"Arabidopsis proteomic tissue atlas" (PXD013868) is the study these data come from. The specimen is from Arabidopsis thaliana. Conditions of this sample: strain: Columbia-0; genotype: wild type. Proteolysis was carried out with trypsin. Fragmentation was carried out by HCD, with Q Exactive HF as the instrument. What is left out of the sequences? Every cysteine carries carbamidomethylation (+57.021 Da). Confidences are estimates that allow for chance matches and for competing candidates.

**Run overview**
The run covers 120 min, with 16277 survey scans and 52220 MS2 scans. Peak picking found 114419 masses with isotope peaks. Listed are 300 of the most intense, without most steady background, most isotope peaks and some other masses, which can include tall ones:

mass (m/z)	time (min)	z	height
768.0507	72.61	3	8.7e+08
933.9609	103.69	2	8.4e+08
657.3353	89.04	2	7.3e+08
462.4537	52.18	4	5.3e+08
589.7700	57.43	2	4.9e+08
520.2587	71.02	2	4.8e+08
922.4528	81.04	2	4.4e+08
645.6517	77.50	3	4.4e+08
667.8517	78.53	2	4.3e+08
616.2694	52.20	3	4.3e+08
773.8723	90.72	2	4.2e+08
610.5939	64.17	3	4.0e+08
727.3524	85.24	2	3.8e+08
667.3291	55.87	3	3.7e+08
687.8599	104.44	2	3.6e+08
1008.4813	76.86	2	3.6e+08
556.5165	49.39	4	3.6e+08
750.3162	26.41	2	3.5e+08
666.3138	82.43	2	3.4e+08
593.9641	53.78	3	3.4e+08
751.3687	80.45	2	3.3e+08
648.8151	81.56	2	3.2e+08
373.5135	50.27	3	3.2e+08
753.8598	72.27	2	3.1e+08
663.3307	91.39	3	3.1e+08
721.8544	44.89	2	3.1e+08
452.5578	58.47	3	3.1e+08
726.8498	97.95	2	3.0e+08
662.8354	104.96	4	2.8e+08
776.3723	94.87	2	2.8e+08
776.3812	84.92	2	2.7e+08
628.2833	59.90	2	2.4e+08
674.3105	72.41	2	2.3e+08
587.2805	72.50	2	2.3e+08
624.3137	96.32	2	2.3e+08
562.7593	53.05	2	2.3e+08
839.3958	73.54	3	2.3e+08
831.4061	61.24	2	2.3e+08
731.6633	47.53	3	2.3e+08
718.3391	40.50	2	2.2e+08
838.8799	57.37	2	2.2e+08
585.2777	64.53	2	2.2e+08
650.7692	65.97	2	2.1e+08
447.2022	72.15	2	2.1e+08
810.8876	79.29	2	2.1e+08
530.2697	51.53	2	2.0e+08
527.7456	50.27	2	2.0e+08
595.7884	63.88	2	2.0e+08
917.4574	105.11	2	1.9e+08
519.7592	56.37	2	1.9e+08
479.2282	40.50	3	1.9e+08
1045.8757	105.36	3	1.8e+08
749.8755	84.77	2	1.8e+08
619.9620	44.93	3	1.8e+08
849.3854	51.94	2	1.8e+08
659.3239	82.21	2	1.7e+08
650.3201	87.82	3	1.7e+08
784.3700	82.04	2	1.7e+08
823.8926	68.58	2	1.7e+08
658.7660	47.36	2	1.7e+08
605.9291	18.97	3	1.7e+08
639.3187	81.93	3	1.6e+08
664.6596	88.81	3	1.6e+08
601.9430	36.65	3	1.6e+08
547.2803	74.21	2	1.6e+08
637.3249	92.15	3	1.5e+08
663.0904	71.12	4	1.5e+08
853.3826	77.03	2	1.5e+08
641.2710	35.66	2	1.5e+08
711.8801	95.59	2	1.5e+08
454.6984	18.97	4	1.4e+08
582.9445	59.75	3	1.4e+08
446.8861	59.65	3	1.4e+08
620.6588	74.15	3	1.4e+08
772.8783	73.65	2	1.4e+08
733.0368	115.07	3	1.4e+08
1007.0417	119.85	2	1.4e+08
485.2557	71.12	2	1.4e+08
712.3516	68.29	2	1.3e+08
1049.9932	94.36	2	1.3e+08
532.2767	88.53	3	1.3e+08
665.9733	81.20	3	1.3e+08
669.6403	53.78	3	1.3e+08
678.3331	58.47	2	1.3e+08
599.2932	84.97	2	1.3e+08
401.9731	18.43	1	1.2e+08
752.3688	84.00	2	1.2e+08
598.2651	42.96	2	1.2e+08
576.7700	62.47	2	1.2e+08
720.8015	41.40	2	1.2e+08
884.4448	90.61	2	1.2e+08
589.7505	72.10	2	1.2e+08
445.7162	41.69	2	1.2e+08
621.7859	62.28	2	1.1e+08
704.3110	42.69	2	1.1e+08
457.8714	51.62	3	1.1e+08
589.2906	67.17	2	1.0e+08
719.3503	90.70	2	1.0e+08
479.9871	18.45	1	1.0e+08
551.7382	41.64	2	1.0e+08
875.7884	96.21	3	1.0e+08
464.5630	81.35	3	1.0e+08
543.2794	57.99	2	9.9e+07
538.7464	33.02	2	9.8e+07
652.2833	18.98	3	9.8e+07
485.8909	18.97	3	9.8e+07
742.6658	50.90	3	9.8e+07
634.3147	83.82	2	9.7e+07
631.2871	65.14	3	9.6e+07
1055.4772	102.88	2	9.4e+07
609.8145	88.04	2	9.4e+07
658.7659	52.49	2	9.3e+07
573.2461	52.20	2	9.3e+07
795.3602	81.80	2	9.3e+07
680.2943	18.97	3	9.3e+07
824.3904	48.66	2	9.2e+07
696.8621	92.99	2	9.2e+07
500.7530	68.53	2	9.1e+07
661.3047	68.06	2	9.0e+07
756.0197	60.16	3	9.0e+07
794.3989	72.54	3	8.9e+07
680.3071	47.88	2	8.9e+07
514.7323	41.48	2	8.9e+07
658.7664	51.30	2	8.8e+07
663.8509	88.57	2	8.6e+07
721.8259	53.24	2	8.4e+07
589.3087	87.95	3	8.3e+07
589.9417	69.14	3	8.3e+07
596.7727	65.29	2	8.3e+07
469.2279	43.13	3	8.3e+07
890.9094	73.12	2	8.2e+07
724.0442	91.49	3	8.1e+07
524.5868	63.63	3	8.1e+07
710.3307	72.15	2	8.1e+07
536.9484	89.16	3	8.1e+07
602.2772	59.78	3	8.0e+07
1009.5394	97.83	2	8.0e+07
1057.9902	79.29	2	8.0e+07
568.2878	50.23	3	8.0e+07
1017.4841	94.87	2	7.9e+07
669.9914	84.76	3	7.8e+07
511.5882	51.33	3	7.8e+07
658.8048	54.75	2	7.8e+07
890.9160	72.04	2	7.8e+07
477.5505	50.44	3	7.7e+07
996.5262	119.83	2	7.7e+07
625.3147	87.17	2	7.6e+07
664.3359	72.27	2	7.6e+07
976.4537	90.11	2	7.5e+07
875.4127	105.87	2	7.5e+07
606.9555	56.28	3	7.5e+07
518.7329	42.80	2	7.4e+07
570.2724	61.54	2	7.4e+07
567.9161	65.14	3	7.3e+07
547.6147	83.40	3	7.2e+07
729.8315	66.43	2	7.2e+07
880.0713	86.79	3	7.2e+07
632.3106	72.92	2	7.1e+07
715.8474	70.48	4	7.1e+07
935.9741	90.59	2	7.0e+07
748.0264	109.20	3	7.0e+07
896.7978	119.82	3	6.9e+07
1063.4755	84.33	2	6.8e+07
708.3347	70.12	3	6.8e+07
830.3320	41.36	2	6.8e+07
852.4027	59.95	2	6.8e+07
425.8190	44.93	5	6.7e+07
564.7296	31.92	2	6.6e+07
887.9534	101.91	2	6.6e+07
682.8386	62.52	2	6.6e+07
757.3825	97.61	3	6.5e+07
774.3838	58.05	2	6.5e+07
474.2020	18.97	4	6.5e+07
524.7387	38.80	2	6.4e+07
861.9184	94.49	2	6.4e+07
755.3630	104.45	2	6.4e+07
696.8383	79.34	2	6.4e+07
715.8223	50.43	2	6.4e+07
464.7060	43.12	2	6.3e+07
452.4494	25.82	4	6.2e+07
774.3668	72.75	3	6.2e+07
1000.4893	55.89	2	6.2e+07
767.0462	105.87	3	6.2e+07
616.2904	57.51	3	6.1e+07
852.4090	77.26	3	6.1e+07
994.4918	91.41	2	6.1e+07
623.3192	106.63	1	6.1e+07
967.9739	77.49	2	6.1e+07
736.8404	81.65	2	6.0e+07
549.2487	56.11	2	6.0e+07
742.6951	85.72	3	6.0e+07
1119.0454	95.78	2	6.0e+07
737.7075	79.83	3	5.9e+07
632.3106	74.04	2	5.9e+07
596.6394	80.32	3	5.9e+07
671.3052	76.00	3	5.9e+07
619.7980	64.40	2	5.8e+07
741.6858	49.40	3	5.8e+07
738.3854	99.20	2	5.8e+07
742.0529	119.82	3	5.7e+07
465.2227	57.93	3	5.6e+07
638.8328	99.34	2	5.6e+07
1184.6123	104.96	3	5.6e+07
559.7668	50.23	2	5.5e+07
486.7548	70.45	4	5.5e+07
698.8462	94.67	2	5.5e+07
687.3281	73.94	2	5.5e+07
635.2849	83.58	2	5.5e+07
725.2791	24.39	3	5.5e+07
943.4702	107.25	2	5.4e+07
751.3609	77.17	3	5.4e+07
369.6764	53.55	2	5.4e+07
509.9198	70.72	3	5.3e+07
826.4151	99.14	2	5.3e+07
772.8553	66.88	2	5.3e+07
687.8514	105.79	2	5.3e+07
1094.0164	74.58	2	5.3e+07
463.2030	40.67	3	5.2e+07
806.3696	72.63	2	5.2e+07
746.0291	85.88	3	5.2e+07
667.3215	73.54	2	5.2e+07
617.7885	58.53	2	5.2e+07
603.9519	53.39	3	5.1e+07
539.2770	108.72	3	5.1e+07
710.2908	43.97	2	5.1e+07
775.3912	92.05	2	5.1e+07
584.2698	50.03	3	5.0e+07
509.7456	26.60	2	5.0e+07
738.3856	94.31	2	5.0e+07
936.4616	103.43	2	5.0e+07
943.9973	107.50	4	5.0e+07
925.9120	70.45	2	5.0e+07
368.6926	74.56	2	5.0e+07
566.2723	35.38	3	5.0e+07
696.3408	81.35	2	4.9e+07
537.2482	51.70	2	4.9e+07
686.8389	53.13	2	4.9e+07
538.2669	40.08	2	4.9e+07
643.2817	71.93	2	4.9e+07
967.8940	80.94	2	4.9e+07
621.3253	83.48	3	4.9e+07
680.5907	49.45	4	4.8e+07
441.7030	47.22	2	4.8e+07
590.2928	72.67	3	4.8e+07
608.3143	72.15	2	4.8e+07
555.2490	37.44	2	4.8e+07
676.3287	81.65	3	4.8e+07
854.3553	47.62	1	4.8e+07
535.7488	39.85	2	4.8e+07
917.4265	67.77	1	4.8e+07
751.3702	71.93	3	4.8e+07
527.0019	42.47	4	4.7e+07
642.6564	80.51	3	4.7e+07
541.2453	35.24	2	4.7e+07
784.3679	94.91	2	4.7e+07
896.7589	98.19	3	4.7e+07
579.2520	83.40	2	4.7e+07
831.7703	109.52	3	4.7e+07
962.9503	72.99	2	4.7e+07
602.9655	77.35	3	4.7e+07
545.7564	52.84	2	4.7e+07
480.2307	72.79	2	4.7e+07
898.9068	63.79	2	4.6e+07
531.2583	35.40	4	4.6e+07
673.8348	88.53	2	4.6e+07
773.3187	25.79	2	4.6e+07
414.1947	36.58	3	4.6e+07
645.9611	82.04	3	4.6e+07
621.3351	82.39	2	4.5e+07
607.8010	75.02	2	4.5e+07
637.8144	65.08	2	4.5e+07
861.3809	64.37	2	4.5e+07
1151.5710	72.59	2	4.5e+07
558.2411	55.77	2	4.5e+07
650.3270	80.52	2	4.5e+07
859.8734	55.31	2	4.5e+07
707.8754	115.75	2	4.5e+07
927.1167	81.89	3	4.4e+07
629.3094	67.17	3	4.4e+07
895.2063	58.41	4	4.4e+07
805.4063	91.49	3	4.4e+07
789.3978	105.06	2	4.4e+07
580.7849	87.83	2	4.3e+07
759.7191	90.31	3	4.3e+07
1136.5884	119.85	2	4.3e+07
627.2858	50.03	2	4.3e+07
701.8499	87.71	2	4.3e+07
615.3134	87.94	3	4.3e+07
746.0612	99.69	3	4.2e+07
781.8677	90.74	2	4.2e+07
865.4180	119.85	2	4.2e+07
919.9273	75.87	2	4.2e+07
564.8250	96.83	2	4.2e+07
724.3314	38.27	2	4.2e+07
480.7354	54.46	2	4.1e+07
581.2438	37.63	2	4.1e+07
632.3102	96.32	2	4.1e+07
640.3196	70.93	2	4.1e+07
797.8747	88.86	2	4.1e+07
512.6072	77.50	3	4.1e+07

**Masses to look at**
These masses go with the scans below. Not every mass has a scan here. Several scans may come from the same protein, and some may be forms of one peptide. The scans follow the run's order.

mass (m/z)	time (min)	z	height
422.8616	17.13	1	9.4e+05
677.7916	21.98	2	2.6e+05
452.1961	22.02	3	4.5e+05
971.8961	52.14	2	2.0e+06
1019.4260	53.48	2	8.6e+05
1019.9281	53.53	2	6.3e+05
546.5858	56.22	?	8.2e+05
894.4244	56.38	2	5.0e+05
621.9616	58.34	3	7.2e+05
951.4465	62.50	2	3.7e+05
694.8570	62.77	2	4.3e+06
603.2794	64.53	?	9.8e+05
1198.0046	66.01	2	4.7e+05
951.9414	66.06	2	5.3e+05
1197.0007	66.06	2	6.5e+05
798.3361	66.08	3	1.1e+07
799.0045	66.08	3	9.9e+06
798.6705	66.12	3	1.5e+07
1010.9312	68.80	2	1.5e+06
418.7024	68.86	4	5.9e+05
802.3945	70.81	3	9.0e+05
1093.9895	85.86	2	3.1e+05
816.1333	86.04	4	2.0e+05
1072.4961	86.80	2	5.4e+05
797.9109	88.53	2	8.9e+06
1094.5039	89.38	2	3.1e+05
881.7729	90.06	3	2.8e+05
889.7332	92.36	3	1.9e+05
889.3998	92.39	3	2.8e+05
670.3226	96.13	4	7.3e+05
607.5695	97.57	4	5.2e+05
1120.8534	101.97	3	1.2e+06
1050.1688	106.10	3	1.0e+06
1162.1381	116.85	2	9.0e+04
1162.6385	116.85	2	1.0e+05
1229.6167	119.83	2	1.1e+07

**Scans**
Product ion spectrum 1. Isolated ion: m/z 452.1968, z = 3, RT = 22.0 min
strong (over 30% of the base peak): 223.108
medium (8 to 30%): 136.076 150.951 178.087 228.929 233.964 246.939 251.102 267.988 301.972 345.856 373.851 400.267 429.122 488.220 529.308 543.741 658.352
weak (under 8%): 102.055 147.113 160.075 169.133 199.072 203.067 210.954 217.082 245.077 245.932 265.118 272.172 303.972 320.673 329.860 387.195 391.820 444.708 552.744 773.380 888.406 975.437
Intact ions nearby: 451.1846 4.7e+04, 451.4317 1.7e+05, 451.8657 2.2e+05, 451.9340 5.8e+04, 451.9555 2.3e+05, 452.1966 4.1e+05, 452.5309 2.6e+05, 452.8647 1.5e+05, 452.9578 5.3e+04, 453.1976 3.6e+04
Marked peaks: y1 = 147.113, y3 = 400.267, y4 = 529.308, y5 = 658.352, y6 = 773.380, y6^2 = 387.195, y7 = 888.406, y7^2 = 444.708, y8 = 975.437, y8^2 = 488.220, y9^2 = 552.744, b2 = 251.102, y5-18^2 = 320.673, y9-18^2 = 543.741, a2 = 223.108, int. ES-18 = 199.072, int. SD = 203.067, int. ES = 217.082, int. DE = 245.077, imm. E = 102.055, imm. Y = 136.076
Best match: SYESDDEEPRK (99%)

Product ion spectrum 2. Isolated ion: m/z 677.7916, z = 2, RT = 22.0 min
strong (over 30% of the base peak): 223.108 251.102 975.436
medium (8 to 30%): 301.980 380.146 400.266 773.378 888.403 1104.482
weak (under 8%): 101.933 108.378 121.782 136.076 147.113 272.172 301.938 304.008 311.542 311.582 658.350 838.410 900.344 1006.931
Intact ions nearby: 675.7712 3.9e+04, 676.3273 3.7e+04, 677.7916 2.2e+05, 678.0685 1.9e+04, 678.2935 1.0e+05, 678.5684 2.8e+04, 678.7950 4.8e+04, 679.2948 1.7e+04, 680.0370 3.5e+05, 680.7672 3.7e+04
The same neutral mass as scan 1, at another charge and at about the same time. Shared peaks include scan 1's b2, y1, y3, y5, y6, y7 and y8.
Marked peaks: y1 = 147.113, y3 = 400.266, y5 = 658.350, y6 = 773.378, y7 = 888.403, y8 = 975.436, y9 = 1104.482, b2 = 251.102, b3 = 380.146, a2 = 223.108, imm. Y = 136.076
Best match: SYESDDEEPRK (99%)

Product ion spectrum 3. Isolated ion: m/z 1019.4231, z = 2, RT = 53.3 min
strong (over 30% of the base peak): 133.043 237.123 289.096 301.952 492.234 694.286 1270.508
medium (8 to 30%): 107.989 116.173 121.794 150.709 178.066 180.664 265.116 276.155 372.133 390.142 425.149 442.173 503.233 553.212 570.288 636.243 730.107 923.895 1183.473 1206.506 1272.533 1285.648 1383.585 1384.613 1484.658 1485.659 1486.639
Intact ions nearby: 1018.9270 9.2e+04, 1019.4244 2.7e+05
Marked peaks: y2 = 276.155, y4 = 492.234, y6 = 694.286, y10 = 1183.473, y11 = 1270.508, y12 = 1383.585, y13 = 1484.658, b2 = 265.116, b3 = 425.149, b4 = 553.212, y11-64 = 1206.506, b5-18 = 636.243, a2 = 237.123, int. CQ = 289.096, int. CQT-18 = 372.133, int. CQT = 390.142, imm. C(cam) = 133.043, y13 iso1 = 1485.659
Best match: TYCQTLSDM[Oxidation]NLSDSEEK via the M+1 peak (99%)

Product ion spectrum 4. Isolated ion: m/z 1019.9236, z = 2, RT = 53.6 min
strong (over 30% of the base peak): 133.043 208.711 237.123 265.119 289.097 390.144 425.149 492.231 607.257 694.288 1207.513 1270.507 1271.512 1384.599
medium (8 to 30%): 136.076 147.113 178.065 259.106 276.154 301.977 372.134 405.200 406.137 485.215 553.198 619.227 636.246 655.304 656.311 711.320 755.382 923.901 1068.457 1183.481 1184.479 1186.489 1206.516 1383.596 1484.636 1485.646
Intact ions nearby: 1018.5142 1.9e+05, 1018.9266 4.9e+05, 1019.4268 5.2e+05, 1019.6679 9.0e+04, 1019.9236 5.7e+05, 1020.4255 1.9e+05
Marked peaks: y1 = 147.113, y2 = 276.154, y3 = 405.200, y4 = 492.231, y5 = 607.257, y6 = 694.288, y9 = 1068.457, y10 = 1183.481, y11 = 1270.507, y12 = 1383.596, y13 = 1484.636, b2 = 265.119, b3 = 425.149, y11-64 = 1206.516, b5-18 = 636.246, a2 = 237.123, int. CQ = 289.097, int. CQT-18 = 372.134, int. CQT = 390.144, imm. C(cam) = 133.043, imm. Y = 136.076, y10 iso1 = 1184.479, y11-64 iso1 = 1207.513, y11 iso1 = 1271.512, y12 iso1 = 1384.599, y13 iso1 = 1485.646
Best match: TYCQTLSDM[Oxidation]NLSDSEEK via the M+2 peak (99%)

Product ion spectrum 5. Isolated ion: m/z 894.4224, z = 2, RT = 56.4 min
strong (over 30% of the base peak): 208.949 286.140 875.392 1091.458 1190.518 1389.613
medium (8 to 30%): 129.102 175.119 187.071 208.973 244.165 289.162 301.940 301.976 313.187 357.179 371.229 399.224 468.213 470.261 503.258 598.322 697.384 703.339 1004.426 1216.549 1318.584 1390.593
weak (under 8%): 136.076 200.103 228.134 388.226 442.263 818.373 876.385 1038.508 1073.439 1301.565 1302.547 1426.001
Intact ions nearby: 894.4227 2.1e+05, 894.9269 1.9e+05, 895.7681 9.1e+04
Marked peaks: y1 = 175.119, y2 = 289.162, y3 = 388.226, y4 = 503.258, y6 = 703.339, y8 = 875.392, y9 = 1004.426, y10 = 1091.458, y11 = 1190.518, y12 = 1318.584, y13 = 1389.613, b2 = 187.071, b3 = 286.140, b4 = 399.224, b5 = 470.261, b6 = 598.322, b7 = 697.384, y10-18 = 1073.439, y12-17 = 1301.565, a4 = 371.229, a5 = 442.263, int. AQ = 200.103, int. QV = 228.134, int. IAQ = 313.187
Best match: GEVIAQVSEGDAEDVNR (99%)

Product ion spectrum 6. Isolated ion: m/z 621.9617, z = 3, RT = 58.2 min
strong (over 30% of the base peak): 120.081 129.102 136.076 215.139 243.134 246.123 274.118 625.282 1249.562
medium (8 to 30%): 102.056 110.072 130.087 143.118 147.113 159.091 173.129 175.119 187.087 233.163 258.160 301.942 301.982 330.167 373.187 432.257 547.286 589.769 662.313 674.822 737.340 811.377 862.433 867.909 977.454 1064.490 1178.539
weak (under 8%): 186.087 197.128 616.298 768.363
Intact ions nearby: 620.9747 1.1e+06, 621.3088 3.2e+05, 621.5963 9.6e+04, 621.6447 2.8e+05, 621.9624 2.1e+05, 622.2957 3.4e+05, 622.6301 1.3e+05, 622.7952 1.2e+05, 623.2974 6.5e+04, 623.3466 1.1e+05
Marked peaks: y1 = 175.119, y3 = 432.257, y4 = 547.286, y5 = 662.313, y7 = 862.433, y8 = 977.454, y9 = 1064.490, y10 = 1178.539, y10^2 = 589.769, y11 = 1249.562, y11^2 = 625.282, y12^2 = 674.822, y14^2 = 811.377, b2 = 243.134, b3 = 330.167, a2 = 215.139, int. AN = 186.087, int. SW-28 = 246.123, int. SW = 274.118, int. SWV = 373.187, imm. E = 102.056, imm. W = 159.091
Best match: IESWVANSDSIDDKER (99%)

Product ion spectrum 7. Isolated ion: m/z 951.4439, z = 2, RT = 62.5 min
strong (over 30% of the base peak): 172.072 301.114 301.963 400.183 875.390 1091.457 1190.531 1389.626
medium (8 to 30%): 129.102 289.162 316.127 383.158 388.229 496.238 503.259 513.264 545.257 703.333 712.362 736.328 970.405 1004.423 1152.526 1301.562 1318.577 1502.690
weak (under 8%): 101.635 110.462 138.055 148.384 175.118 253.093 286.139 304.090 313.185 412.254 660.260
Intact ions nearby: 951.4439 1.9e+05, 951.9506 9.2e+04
Against scan 5, the neutral mass is about 114.04 Da heavier. Shared peaks include scan 5's y4, y6, y8, y9, y10, y11, y12 and y13. Shifted by that mass: that scan's b2 to 301.114 (b3 here), b3 to 400.183 (b4 here), b4 to 513.264 (b5 here), b6 to 712.362 (b7 here).
Marked peaks: y1 = 175.118, y2 = 289.162, y3 = 388.229, y4 = 503.259, y6 = 703.333, y8 = 875.390, y9 = 1004.423, y10 = 1091.457, y11 = 1190.531, y12 = 1318.577, y13 = 1389.626, y14 = 1502.690, b2 = 172.072, b3 = 301.114, b4 = 400.183, b5 = 513.264, b7 = 712.362, y12-17 = 1301.562, b4-17 = 383.158, b5-17 = 496.238, int. GEV = 286.139, int. IAQ = 313.185, int. VIAQ = 412.254
Best match: NGEVIAQVSEGDAEDVNR (99%)

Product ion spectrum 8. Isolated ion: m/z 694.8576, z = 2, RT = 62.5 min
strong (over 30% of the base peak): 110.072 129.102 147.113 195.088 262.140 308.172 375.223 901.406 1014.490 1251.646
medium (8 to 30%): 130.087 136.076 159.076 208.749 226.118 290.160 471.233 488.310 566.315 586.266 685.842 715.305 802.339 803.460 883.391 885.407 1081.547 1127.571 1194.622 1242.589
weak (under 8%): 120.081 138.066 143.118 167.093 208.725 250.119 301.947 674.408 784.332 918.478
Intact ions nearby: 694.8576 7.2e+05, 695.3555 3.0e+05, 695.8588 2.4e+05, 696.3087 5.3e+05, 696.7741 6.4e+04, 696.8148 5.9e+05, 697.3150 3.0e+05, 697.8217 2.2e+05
Marked peaks: y1 = 147.113, y2 = 262.140, y3 = 375.223, y4 = 488.310, y6 = 674.408, y7 = 803.460, y8 = 918.478, y9 = 1081.547, y10 = 1194.622, y11 = 1251.646, b2 = 195.088, b3 = 308.172, b4 = 471.233, b5 = 586.266, b6 = 715.305, b7 = 802.339, b8 = 901.406, b9 = 1014.490, b10 = 1127.571, b11 = 1242.589, y1-18 = 129.102, y1-17 = 130.087, b3-18 = 290.160, b7-18 = 784.332, b8-18 = 883.391, a2 = 167.093, imm. H = 110.072, imm. Y = 136.076
Best match: HGIYDESVIIDK (99%)

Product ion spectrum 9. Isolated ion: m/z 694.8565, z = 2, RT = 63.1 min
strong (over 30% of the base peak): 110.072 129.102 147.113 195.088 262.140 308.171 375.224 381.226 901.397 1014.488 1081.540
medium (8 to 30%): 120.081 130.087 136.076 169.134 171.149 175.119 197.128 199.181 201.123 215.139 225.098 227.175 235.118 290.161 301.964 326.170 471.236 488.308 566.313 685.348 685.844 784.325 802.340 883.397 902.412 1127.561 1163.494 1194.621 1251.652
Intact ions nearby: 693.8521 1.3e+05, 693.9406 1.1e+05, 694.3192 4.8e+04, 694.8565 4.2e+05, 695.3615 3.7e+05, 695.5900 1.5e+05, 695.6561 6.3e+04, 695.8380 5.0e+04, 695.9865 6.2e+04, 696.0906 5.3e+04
Same precursor as scan 8. Shared peaks include scan 8's b9, y1, y2, y3, y4, y9, y10 and y11.
Marked peaks: y1 = 147.113, y2 = 262.140, y3 = 375.224, y4 = 488.308, y9 = 1081.540, y10 = 1194.621, y11 = 1251.652, b2 = 195.088, b3 = 308.171, b4 = 471.236, b7 = 802.340, b8 = 901.397, b9 = 1014.488, y1-18 = 129.102, y1-17 = 130.087, b3-18 = 290.161, b7-18 = 784.325, b8-18 = 883.397, parent-18^2 = 685.844, int. II-28 = 199.181, int. II = 227.175, imm. H = 110.072, imm. Y = 136.076
Best match: HGIYDESVIIDK (99%)

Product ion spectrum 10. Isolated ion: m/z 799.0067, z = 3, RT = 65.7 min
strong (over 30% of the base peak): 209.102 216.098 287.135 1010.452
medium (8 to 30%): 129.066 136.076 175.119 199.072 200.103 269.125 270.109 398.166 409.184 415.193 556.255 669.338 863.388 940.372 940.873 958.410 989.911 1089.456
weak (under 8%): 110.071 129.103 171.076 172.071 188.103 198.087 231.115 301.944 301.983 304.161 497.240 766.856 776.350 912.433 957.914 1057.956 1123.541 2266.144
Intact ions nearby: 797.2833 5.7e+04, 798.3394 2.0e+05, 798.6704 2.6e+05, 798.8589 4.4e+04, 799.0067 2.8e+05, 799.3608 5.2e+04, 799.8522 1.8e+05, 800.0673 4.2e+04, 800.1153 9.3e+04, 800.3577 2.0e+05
Marked peaks: y1 = 175.119, y3 = 409.184, y4 = 556.255, y5 = 669.338, y7 = 912.433, y15^2 = 940.372, y16^2 = 989.911, y18^2 = 1089.456, b2 = 216.098, b3 = 287.135, b4 = 415.193, y16-64^2 = 957.914, b2-18 = 198.087, b2-17 = 199.072, b3-18 = 269.125, b3-17 = 270.109, b4-17 = 398.166, b5-17 = 497.240, a2 = 188.103, int. AQ = 200.103, imm. H = 110.071, imm. Y = 136.076, y15^2 iso1 = 940.873, y16-64^2 iso1 = 958.410
Best match: TNAQVCYGDHGYDNELFSM[Oxidation]R via the M+2 peak (90%)

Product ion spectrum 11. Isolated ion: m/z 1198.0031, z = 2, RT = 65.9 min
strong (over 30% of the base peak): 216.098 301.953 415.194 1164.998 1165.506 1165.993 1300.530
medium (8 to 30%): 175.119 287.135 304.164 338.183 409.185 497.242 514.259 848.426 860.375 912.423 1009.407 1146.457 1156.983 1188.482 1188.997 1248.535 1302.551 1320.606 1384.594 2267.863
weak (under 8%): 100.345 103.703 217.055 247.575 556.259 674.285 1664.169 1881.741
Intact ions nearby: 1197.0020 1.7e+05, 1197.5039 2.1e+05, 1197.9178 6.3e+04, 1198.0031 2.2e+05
Marked peaks: y1 = 175.119, y3 = 409.185, y4 = 556.259, y7 = 912.423, y11 = 1384.594, b2 = 216.098, b3 = 287.135, b4 = 415.194, b5 = 514.259, b6 = 674.285, b9 = 1009.407, b10 = 1146.457, y7-64 = 848.426, parent-64^2 = 1164.998, parent-17^2 = 1188.482, parent-64^2 iso1 = 1165.506
Best match: TNAQVCYGDHGYDNELFSM[Oxidation]R via the M+2 peak (99%)

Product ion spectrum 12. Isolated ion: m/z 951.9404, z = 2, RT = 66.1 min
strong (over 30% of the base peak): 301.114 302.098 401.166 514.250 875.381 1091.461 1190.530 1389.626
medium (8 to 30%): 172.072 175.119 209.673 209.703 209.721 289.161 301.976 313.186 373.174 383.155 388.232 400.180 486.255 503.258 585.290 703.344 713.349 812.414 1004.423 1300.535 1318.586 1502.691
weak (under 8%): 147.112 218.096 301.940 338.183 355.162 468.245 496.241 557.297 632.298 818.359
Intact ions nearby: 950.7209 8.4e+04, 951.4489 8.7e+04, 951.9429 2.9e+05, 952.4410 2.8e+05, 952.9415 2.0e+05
Relative to scan 7, the neutral mass is about 0.99 Da heavier. Recurring here: scan 7's y6, y8, y9, y10, y11, y12, y13 and y14. Shifted by that mass: scan 7's b3 to 302.098, b4 to 401.166, b5 to 514.250, b7 to 713.349.
Marked peaks: y1 = 175.119, y2 = 289.161, y3 = 388.232, y4 = 503.258, y5 = 632.298, y6 = 703.344, y7 = 818.359, y8 = 875.381, y9 = 1004.423, y10 = 1091.461, y11 = 1190.530, y12 = 1318.586, y13 = 1389.626, y14 = 1502.691, b3 = 302.098, b4 = 401.166, b5 = 514.250, b6 = 585.290, b7 = 713.349, b8 = 812.414, b4-18 = 383.155, b5-18 = 496.241, a4 = 373.174, a5 = 486.255, a6 = 557.297, int. IAQ = 313.186
Best match: N[Deamidated]GEVIAQVSEGDAEDVNR (95%)

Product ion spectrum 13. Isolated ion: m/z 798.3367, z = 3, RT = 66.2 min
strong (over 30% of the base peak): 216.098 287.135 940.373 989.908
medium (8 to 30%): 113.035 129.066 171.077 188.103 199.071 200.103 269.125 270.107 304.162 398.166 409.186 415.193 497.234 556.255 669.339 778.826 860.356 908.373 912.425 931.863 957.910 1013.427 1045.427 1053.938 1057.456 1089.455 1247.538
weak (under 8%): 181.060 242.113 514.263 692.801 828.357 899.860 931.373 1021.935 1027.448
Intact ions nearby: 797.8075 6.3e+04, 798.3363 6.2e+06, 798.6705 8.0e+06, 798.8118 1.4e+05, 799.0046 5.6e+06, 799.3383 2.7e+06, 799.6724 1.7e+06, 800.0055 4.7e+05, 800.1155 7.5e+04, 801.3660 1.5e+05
Marked peaks: y3 = 409.186, y4 = 556.255, y5 = 669.339, y7 = 912.425, y8 = 1027.448, y10 = 1247.538, y11^2 = 692.801, y13^2 = 778.826, y14^2 = 860.356, y15^2 = 940.373, y16^2 = 989.908, y17^2 = 1053.938, y18^2 = 1089.455, b2 = 216.098, b3 = 287.135, b4 = 415.193, b5 = 514.263, y14-64^2 = 828.357, y15-64^2 = 908.373, y15-18^2 = 931.373, y15-17^2 = 931.863, y16-64^2 = 957.910, y17-64^2 = 1021.935, y17-17^2 = 1045.427, y18-64^2 = 1057.456, b2-17 = 199.071, b3-18 = 269.125, b3-17 = 270.107, b4-17 = 398.166, b5-17 = 497.234, a2 = 188.103, int. AQ = 200.103
Best match: TNAQVCYGDHGYDNELFSM[Oxidation]R (99%)

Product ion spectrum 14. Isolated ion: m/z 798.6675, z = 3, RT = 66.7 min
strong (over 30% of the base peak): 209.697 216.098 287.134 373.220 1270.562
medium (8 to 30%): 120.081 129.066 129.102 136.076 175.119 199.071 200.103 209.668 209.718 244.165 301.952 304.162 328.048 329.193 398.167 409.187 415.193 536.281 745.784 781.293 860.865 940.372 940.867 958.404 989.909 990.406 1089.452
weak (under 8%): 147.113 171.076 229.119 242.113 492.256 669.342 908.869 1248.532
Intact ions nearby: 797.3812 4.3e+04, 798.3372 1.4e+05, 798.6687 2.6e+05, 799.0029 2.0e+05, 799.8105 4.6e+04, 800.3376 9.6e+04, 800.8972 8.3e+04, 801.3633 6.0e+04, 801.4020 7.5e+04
Marked peaks: y1 = 175.119, y3 = 409.187, y5 = 669.342, y10 = 1248.532, y14^2 = 860.865, y15^2 = 940.867, y16^2 = 990.406, b2 = 216.098, b3 = 287.134, b4 = 415.193, y4-64 = 492.256, y15-64^2 = 908.869, y16-64^2 = 958.404, b2-17 = 199.071, b4-17 = 398.167, int. AQ = 200.103, imm. F = 120.081, imm. Y = 136.076
Best match: TNAQVCYGDHGYDN[Deamidated]ELFSM[Oxidation]R (45%) / TNAQVCYGDHGYDNELFSM[Oxidation]R via the M+1 peak (40%) / anything else (15%)
Either deamidation, or the instrument picked a heavier isotope.

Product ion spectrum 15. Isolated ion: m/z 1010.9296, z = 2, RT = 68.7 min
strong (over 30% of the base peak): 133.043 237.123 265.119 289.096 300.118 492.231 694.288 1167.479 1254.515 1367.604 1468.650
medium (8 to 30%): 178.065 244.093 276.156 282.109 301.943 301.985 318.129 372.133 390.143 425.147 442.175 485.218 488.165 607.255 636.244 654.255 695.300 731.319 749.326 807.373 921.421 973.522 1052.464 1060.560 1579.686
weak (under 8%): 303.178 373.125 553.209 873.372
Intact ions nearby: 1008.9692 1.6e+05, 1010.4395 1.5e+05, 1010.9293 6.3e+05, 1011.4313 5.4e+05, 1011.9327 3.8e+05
Marked peaks: y2 = 276.156, y4 = 492.231, y5 = 607.255, y6 = 694.288, y7 = 807.373, y8 = 921.421, y9 = 1052.464, y10 = 1167.479, y11 = 1254.515, y12 = 1367.604, y13 = 1468.650, b2 = 265.119, b3 = 425.147, b4 = 553.209, b5 = 654.255, y14-17 = 1579.686, b5-18 = 636.244, b6-18 = 749.326, a2 = 237.123, int. CQ = 289.096, int. CQT-18 = 372.133, int. CQT = 390.143, imm. C(cam) = 133.043
Best match: TYCQTLSDMNLSDSEEK (99%)

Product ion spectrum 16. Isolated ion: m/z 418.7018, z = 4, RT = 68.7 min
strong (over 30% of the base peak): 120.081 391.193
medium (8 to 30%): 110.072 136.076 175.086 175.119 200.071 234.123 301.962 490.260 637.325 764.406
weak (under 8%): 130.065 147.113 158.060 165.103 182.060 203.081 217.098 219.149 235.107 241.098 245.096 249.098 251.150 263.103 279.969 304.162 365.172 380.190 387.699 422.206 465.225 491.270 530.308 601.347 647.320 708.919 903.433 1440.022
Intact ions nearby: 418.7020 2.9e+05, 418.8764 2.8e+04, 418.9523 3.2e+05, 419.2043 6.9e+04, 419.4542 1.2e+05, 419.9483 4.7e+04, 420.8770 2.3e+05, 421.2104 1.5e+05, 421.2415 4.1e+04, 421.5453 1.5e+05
Marked peaks: y1 = 175.119, y2 = 304.162, y3 = 391.193, y4 = 490.260, y5 = 637.325, y6^2 = 387.699, y7 = 903.433, b2-17 = 245.096, a2 = 234.123, int. HL = 251.150, imm. H = 110.072, imm. F = 120.081
Best match: NFQEHLEHFVSER (99%)

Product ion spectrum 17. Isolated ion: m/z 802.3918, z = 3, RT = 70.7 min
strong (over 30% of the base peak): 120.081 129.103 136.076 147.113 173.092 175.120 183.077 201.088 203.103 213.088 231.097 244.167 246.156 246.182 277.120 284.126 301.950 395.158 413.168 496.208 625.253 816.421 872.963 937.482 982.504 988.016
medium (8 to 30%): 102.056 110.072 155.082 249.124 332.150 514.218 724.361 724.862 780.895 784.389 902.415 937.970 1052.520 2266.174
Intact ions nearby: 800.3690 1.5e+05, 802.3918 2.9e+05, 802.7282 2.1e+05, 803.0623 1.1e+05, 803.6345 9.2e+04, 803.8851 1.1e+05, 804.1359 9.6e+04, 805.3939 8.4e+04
Marked peaks: y1 = 147.113, y2 = 246.182, y9 = 982.504, y13^2 = 724.361, y14^2 = 780.895, y15^2 = 816.421, y16^2 = 872.963, y17^2 = 937.482, y18^2 = 988.016, y19^2 = 1052.520, b2 = 201.088, y1-18 = 129.103, b2-18 = 183.077, b3-18 = 284.126, b4-18 = 413.168, b5-18 = 514.218, a1 = 102.056, a2 = 173.092, int. TE-28 = 203.103, int. TE-18 = 213.088, int. TE = 231.097, imm. H = 110.072, imm. Y = 136.076, y13^2 iso1 = 724.862
Best match: EATETELALAEHQGNYM[Oxidation]AAIVK (99%)

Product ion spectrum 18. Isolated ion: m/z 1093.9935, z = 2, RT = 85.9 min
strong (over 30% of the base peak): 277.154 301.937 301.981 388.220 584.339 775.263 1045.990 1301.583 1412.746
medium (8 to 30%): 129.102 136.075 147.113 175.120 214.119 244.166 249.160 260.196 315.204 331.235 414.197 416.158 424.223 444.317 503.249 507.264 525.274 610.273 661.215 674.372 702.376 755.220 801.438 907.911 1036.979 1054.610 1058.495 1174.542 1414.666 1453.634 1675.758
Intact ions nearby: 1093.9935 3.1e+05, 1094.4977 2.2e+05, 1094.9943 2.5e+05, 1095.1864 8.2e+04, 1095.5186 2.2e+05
Marked peaks: y1 = 147.113, y2 = 260.196, y3 = 331.235, y4 = 444.317, y6 = 674.372, y10 = 1054.610, y13 = 1412.746, y19^2 = 1036.979, b4 = 416.158, b7 = 775.263, y1-18 = 129.102, int. PGM[Oxidation]EDD = 661.215
Best match: NPGM[Oxidation]EDDPTCGPIIDDIAIK (90%)
Probably co-isolated: GGAVDLNFLNEEESEPATAPK [z=2] - y2 = 244.166, y3 = 315.204, y6 = 584.339, y10 = 1058.495, y12 = 1301.583, y13 = 1414.666

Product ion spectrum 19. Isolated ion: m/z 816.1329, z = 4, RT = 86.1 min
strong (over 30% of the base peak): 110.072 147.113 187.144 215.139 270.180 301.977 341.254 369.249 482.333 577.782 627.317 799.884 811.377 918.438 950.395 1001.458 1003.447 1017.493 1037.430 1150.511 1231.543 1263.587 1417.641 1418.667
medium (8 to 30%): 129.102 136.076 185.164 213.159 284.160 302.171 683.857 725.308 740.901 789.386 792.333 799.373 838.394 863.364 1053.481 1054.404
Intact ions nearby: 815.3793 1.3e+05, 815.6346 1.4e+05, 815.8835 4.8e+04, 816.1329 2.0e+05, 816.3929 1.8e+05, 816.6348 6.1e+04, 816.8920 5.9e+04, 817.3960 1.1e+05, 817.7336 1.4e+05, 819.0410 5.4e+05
Marked peaks: y1 = 147.113, y8 = 1054.404, y17^2 = 1003.447, b6 = 789.386, b7 = 918.438, b8 = 1017.493, b9^2 = 577.782, b10^2 = 627.317, b11^2 = 683.857, y1-18 = 129.102, imm. H = 110.072
Best match: QREIFDEVHVILLGDHGM[Oxidation]VTNCECNEK via the M+3 peak (90%)

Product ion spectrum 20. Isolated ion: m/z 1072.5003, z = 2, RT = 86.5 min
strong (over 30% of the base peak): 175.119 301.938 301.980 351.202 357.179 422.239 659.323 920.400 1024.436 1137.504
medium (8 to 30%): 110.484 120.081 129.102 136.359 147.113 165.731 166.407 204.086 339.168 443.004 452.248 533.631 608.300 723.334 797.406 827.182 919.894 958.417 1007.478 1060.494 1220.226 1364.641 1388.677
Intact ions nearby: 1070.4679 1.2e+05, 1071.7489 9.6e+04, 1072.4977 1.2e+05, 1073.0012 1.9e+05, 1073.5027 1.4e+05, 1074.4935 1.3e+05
Marked peaks: y1 = 147.113, y3 = 351.202, y4 = 422.239, y6 = 608.300, y7 = 723.334, y10 = 1024.436, y11 = 1137.504, y13 = 1364.641, b4 = 357.179, b9 = 1007.478, y1-18 = 129.102, b4-18 = 339.168, b5-18 = 452.248, imm. F = 120.081
Best match: TPASIM[Oxidation]YNILGEDDGEAGFK (90%)

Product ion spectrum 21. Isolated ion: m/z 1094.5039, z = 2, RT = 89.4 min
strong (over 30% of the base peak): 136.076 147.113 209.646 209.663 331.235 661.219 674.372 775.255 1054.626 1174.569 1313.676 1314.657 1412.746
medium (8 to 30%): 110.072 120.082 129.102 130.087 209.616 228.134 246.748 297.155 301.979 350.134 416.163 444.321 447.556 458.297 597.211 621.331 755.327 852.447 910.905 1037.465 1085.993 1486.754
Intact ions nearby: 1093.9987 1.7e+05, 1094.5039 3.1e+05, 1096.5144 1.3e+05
Marked peaks: y1 = 147.113, y3 = 331.235, y4 = 444.321, y6 = 674.372, y10 = 1054.626, y13 = 1412.746, b4 = 416.163, b7 = 775.255, y1-18 = 129.102, y1-17 = 130.087, int. PGM[Oxidation]EDD = 661.219
Best match: NPGM[Oxidation]EDDPTCGPIIDDIAIK via the M+1 peak (85%) / anything else (15%)

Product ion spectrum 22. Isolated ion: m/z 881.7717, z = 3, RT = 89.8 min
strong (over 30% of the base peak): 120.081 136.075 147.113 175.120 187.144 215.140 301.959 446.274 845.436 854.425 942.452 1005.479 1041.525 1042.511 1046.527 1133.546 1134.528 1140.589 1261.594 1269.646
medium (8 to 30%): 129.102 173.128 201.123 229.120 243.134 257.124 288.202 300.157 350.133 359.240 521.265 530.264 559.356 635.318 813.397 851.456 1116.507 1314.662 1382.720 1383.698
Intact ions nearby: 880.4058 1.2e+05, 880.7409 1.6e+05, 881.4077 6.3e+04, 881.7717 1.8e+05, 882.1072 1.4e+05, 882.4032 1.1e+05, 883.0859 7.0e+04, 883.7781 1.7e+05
Marked peaks: y1 = 175.120, y2 = 288.202, y3 = 359.240, y4 = 446.274, y5 = 559.356, y8 = 845.436, y9 = 1005.479, y10 = 1133.546, y11 = 1261.594, b7 = 813.397, b8 = 942.452, b9 = 1041.525, b9^2 = 521.265, b10 = 1140.589, b11 = 1269.646, b11^2 = 635.318, b12 = 1382.720, y10-17 = 1116.507, b20-17^2 = 1134.528, int. LS-28 = 173.128, int. LS = 201.123, int. EL-28 = 215.140, int. EV = 229.120, int. EL = 243.134, int. QQ = 257.124, int. GEL = 300.157
Best match: IRGELEDEVVELQQCNGDLSALR (99%)

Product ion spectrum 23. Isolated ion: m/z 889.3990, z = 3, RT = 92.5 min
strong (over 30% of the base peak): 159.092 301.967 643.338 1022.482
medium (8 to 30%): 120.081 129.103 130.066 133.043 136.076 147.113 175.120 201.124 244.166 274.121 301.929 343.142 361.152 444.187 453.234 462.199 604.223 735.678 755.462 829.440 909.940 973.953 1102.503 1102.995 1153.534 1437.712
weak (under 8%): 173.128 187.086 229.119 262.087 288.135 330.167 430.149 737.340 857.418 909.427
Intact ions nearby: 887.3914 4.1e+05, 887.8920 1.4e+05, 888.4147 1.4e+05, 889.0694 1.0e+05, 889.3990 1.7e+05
Marked peaks: y1 = 175.120, y5 = 643.338, y7 = 829.440, y15^2 = 909.427, y16^2 = 973.953, y17^2 = 1022.482, y18^2 = 1102.503, b3 = 361.152, b4 = 462.199, b3-18 = 343.142, b4-18 = 444.187, b5-18 = 604.223, int. LS-28 = 173.128, int. LS = 201.124, int. TC = 262.087, int. SW = 274.121, int. WT = 288.135, imm. F = 120.081, imm. C(cam) = 133.043, imm. Y = 136.076, imm. W = 159.092, y18^2 iso1 = 1102.995
Best match: SSWTCPEGYCPHFNLSVPLEER via the M+1 peak (90%)

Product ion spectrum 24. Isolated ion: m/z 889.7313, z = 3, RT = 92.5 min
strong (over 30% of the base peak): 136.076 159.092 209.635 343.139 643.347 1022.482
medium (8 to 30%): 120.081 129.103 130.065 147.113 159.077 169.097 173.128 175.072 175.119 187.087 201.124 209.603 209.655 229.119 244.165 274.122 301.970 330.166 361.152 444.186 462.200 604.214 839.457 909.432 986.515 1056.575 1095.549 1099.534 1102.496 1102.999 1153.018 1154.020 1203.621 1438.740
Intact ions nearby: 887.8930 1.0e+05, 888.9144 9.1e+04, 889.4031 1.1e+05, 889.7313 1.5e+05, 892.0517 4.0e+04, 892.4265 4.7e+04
Marked peaks: y1 = 175.119, y5 = 643.347, y9 = 1056.575, y10 = 1203.621, y15^2 = 909.432, y17^2 = 1022.482, y18^2 = 1102.496, y19^2 = 1153.018, b2 = 175.072, b3 = 361.152, b4 = 462.200, b3-18 = 343.139, b4-18 = 444.186, b5-18 = 604.214, int. LS-28 = 173.128, int. LS = 201.124, imm. F = 120.081, imm. Y = 136.076, imm. W = 159.092, y18^2 iso1 = 1102.999
Best match: SSWTCPEGYCPHFNLSVPLEER via the M+2 peak (90%)

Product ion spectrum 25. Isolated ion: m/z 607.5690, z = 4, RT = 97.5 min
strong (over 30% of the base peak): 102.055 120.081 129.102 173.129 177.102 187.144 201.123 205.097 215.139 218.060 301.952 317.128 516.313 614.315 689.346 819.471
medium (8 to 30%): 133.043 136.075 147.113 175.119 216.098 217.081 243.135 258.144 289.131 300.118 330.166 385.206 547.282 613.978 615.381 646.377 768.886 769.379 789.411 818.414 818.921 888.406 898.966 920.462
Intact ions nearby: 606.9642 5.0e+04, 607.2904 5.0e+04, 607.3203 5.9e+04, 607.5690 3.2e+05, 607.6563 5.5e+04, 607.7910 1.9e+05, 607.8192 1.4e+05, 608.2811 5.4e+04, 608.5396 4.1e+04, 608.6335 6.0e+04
Marked peaks: y1 = 147.113, y5 = 646.377, y15^2 = 898.966, b2 = 218.060, b3 = 317.128, y1-18 = 129.102, y2-18 = 258.144, a1 = 133.043, a3 = 289.131, int. TVE = 330.166, imm. E = 102.055
Best match: CGVLTVEIEHVDVDTLEKLEK via the M+1 peak (90%)

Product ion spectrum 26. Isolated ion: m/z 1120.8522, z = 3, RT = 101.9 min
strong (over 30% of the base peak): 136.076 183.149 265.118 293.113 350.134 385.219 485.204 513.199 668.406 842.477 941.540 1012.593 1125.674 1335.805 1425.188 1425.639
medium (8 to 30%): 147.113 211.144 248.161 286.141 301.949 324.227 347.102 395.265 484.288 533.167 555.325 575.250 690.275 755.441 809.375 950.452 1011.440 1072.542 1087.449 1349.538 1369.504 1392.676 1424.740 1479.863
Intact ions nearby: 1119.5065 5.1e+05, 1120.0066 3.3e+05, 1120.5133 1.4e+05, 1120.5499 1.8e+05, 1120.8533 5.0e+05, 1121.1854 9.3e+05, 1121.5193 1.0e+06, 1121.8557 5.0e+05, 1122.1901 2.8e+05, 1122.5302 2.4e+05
Marked peaks: y1 = 147.113, y2 = 248.161, y3 = 385.219, y4 = 484.288, y5 = 555.325, y6 = 668.406, y7 = 755.441, y8 = 842.477, y9 = 941.540, y10 = 1012.593, y11 = 1125.674, y13 = 1335.805, y15 = 1479.863, b2 = 293.113, b3 = 350.134, b4 = 513.199, b10 = 1087.449, b12 = 1349.538, a2 = 265.118, a4 = 485.204, int. PI-28 = 183.149, int. PI = 211.144, int. PIL = 324.227, int. ACD = 347.102, int. PILA = 395.265, int. PSGSM[Oxidation]V = 575.250, imm. Y = 136.076
Best match: YEGYPSGSM[Oxidation]VDFACDADGSPILAVSSLAVHTK (99%)

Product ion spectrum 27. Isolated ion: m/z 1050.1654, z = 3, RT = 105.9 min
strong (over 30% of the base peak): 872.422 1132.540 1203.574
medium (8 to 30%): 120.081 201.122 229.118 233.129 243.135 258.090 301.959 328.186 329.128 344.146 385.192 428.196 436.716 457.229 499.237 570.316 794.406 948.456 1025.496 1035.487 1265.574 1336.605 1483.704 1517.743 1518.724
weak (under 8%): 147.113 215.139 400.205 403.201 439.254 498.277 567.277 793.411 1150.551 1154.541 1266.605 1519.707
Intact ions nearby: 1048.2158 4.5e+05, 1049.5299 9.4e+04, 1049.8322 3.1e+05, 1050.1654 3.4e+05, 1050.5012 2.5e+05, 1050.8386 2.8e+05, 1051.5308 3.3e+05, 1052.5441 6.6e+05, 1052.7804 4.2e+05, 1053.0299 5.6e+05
Marked peaks: y10 = 872.422, y10^2 = 436.716, y11 = 1035.487, y12 = 1132.540, y13 = 1203.574, b2 = 229.118, b3 = 344.146, b4 = 457.229, b5 = 570.316, b13 = 1517.743, y10-17^2 = 428.196, a2 = 201.122, int. PC = 258.090, int. PCA = 329.128, int. PCAVA = 499.237, imm. F = 120.081
Best match: DLDILFTAETHNFPCAVAPYPGAETGAGGR via the M+1 peak (70%) / DLDILFTAETHN[Deamidated]FPCAVAPYPGAETGAGGR (20%)
Either deamidation, or the instrument picked a heavier isotope.

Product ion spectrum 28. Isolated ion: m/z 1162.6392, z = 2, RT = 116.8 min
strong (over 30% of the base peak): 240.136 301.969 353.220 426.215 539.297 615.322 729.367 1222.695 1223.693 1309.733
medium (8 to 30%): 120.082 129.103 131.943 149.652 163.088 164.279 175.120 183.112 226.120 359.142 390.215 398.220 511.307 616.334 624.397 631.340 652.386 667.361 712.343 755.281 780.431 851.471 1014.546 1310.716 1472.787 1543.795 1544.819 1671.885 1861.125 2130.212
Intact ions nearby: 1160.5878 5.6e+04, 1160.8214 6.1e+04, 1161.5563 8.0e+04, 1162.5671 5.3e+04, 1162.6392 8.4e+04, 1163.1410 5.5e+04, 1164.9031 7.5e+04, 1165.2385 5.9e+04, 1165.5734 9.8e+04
Marked peaks: y3 = 390.215, y5 = 615.322, y6 = 729.367, y11 = 1222.695, y12 = 1309.733, y13 = 1472.787, y15 = 1671.885, b4 = 353.220, b5 = 539.297, b6 = 652.386, b7 = 780.431, b8 = 851.471, b9 = 1014.546, y1-18 = 129.103, y6-17 = 712.343, a5 = 511.307, int. PQ = 226.120, int. PAA = 240.136, int. PAAW = 426.215, int. PAAWIQ = 667.361, y11 iso1 = 1223.693
Best match: IPAAWIQAYSPVLAINPQWGK via the M+1 peak (99%)

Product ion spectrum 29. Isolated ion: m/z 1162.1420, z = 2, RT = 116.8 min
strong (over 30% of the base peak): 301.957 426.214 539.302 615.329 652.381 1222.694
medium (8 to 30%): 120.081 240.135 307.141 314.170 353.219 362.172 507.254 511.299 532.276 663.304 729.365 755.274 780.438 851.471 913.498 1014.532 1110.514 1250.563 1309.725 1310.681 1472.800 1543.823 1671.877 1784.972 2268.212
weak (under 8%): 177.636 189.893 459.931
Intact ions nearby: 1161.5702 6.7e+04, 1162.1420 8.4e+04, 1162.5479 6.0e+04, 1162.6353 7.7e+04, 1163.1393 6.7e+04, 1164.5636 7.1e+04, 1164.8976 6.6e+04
Marked peaks: y5 = 615.329, y6 = 729.365, y8 = 913.498, y11 = 1222.694, y12 = 1309.725, y13 = 1472.800, y14 = 1543.823, y15 = 1671.877, y16 = 1784.972, b4 = 353.219, b5 = 539.302, b6 = 652.381, b7 = 780.438, b8 = 851.471, b9 = 1014.532, a5 = 511.299, int. PAA = 240.135, int. PAAW = 426.214
Best match: IPAAWIQAYSPVLAINPQWGK (90%)

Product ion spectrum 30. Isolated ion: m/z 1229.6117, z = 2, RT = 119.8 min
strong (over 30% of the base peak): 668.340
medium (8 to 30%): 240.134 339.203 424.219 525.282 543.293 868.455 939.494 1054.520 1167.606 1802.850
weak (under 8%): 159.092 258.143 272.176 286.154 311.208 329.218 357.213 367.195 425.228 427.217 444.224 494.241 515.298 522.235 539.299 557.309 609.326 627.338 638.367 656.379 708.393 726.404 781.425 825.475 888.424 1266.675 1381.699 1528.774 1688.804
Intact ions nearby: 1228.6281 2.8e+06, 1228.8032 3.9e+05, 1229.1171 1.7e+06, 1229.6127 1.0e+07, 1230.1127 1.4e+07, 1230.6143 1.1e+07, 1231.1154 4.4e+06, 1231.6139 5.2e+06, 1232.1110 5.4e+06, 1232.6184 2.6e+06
Marked peaks: y3 = 367.195, y4 = 424.219, y6 = 668.340, y7 = 781.425, y8 = 868.455, y9 = 939.494, y10 = 1054.520, y11 = 1167.606, y12 = 1266.675, y13 = 1381.699, y14 = 1528.774, y15 = 1688.804, y16 = 1802.850, b3 = 258.143, b4 = 357.213, b5 = 543.293, b6 = 656.379, b3-18 = 240.134, b4-18 = 339.203, b5-18 = 525.282, b6-18 = 638.367, a4 = 329.218, a5 = 515.298, int. VW = 286.154, int. GTVW = 444.224, int. PFGGY = 522.235, imm. W = 159.092
Best match: VGTVWINCFDVLDASIPFGGYK (99%)

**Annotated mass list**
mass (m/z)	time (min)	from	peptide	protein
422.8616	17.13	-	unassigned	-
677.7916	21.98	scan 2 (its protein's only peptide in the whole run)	SYESDDEEPRK	TASH3 (rests on one peptide)
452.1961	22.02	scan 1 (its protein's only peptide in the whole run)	SYESDDEEPRK	TASH3 (rests on one peptide)
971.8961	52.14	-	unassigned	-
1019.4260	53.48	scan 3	TYCQTLSDM[Oxidation]NLSDSEEK via the M+1 peak	ycf2-A
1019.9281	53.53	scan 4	TYCQTLSDM[Oxidation]NLSDSEEK via the M+2 peak	ycf2-A
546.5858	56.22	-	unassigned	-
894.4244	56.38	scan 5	GEVIAQVSEGDAEDVNR	ALDH2B7
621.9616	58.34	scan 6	IESWVANSDSIDDKER	ycf2-A
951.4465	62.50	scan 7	NGEVIAQVSEGDAEDVNR	ALDH2B7
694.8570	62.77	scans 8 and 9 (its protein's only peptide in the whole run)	HGIYDESVIIDK	PME45 (rests on one peptide)
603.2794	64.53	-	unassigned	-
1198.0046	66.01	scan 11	TNAQVCYGDHGYDNELFSM[Oxidation]R via the M+2 peak	Uncharacterized protein (A0A178UYH6)
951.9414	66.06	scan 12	N[Deamidated]GEVIAQVSEGDAEDVNR	ALDH2B7
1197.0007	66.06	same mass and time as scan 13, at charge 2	TNAQVCYGDHGYDNELFSM[Oxidation]R	Uncharacterized protein (A0A178UYH6)
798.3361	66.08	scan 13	TNAQVCYGDHGYDNELFSM[Oxidation]R	Uncharacterized protein (A0A178UYH6)
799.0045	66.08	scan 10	TNAQVCYGDHGYDNELFSM[Oxidation]R via the M+2 peak	Uncharacterized protein (A0A178UYH6)
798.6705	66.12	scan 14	TNAQVCYGDHGYDN[Deamidated]ELFSM[Oxidation]R (uncertain)	Uncharacterized protein (A0A178UYH6)
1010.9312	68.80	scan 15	TYCQTLSDMNLSDSEEK	ycf2-A
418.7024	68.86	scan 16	NFQEHLEHFVSER	ycf2-A
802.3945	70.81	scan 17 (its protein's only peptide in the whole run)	EATETELALAEHQGNYM[Oxidation]AAIVK	At4g36750 (rests on one peptide)
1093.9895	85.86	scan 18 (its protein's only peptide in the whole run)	NPGM[Oxidation]EDDPTCGPIIDDIAIK	hypothetical protein (A0A7G2DWJ3) (rests on one peptide)
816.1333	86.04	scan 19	QREIFDEVHVILLGDHGM[Oxidation]VTNCECNEK via the M+3 peak	Uncharacterized protein (A0A178UYH6)
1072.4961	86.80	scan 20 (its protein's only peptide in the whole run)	TPASIM[Oxidation]YNILGEDDGEAGFK	phosphoribosylaminoimidazole carboxylase (A0A654EZT9) (rests on one peptide)
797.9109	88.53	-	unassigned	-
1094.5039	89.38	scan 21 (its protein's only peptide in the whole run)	NPGM[Oxidation]EDDPTCGPIIDDIAIK via the M+1 peak	hypothetical protein (A0A7G2DWJ3) (rests on one peptide)
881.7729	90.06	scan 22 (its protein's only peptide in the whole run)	IRGELEDEVVELQQCNGDLSALR	RING-type E3 ubiquitin transferase (A0A7G2EGB7) (rests on one peptide)
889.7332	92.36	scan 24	SSWTCPEGYCPHFNLSVPLEER via the M+2 peak	Uncharacterized protein (A0A178UYH6)
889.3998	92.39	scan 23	SSWTCPEGYCPHFNLSVPLEER via the M+1 peak	Uncharacterized protein (A0A178UYH6)
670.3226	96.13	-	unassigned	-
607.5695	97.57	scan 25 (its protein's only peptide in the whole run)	CGVLTVEIEHVDVDTLEKLEK via the M+1 peak	phosphoribosylaminoimidazole carboxylase (A0A654EZT9) (rests on one peptide)
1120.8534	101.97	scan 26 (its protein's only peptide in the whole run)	YEGYPSGSM[Oxidation]VDFACDADGSPILAVSSLAVHTK	HOZ (rests on one peptide)
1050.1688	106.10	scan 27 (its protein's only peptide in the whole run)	DLDILFTAETHNFPCAVAPYPGAETGAGGR via the M+1 peak (uncertain)	At1g74260 (rests on one peptide)
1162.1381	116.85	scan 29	IPAAWIQAYSPVLAINPQWGK	Uncharacterized protein (A0A178UYH6)
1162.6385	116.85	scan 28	IPAAWIQAYSPVLAINPQWGK via the M+1 peak	Uncharacterized protein (A0A178UYH6)
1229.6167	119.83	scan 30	VGTVWINCFDVLDASIPFGGYK	ALDH2B7

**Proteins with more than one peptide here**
- Scans 3, 4, 6, 15 and 16: 3 peptides of Protein Ycf2 (ycf2-A, P56786). These scans cover residues 822-834, 1167-1183 and 1516-1531 of its 2294 residues.
- Scans 5, 7, 12 and 30: 3 peptides of Aldehyde dehydrogenase family 2 member B7, mitochondrial (ALDH2B7, Q8S528). These scans cover residues 78-95 and 481-502 of its 534 residues.
- Scans 10, 11, 13, 14, 19, 23, 24, 28 and 29: 4 peptides of Uncharacterized protein (AXX17_At4g34080, A0A178UYH6). These scans cover residues 173-194, 254-280, 293-313 and 382-401 of its 461 residues.
- Scans 20 and 25: 2 peptides of phosphoribosylaminoimidazole carboxylase (AN1_LOCUS10229, A0A654EZT9). These scans cover residues 152-172 and 393-412 of its 642 residues.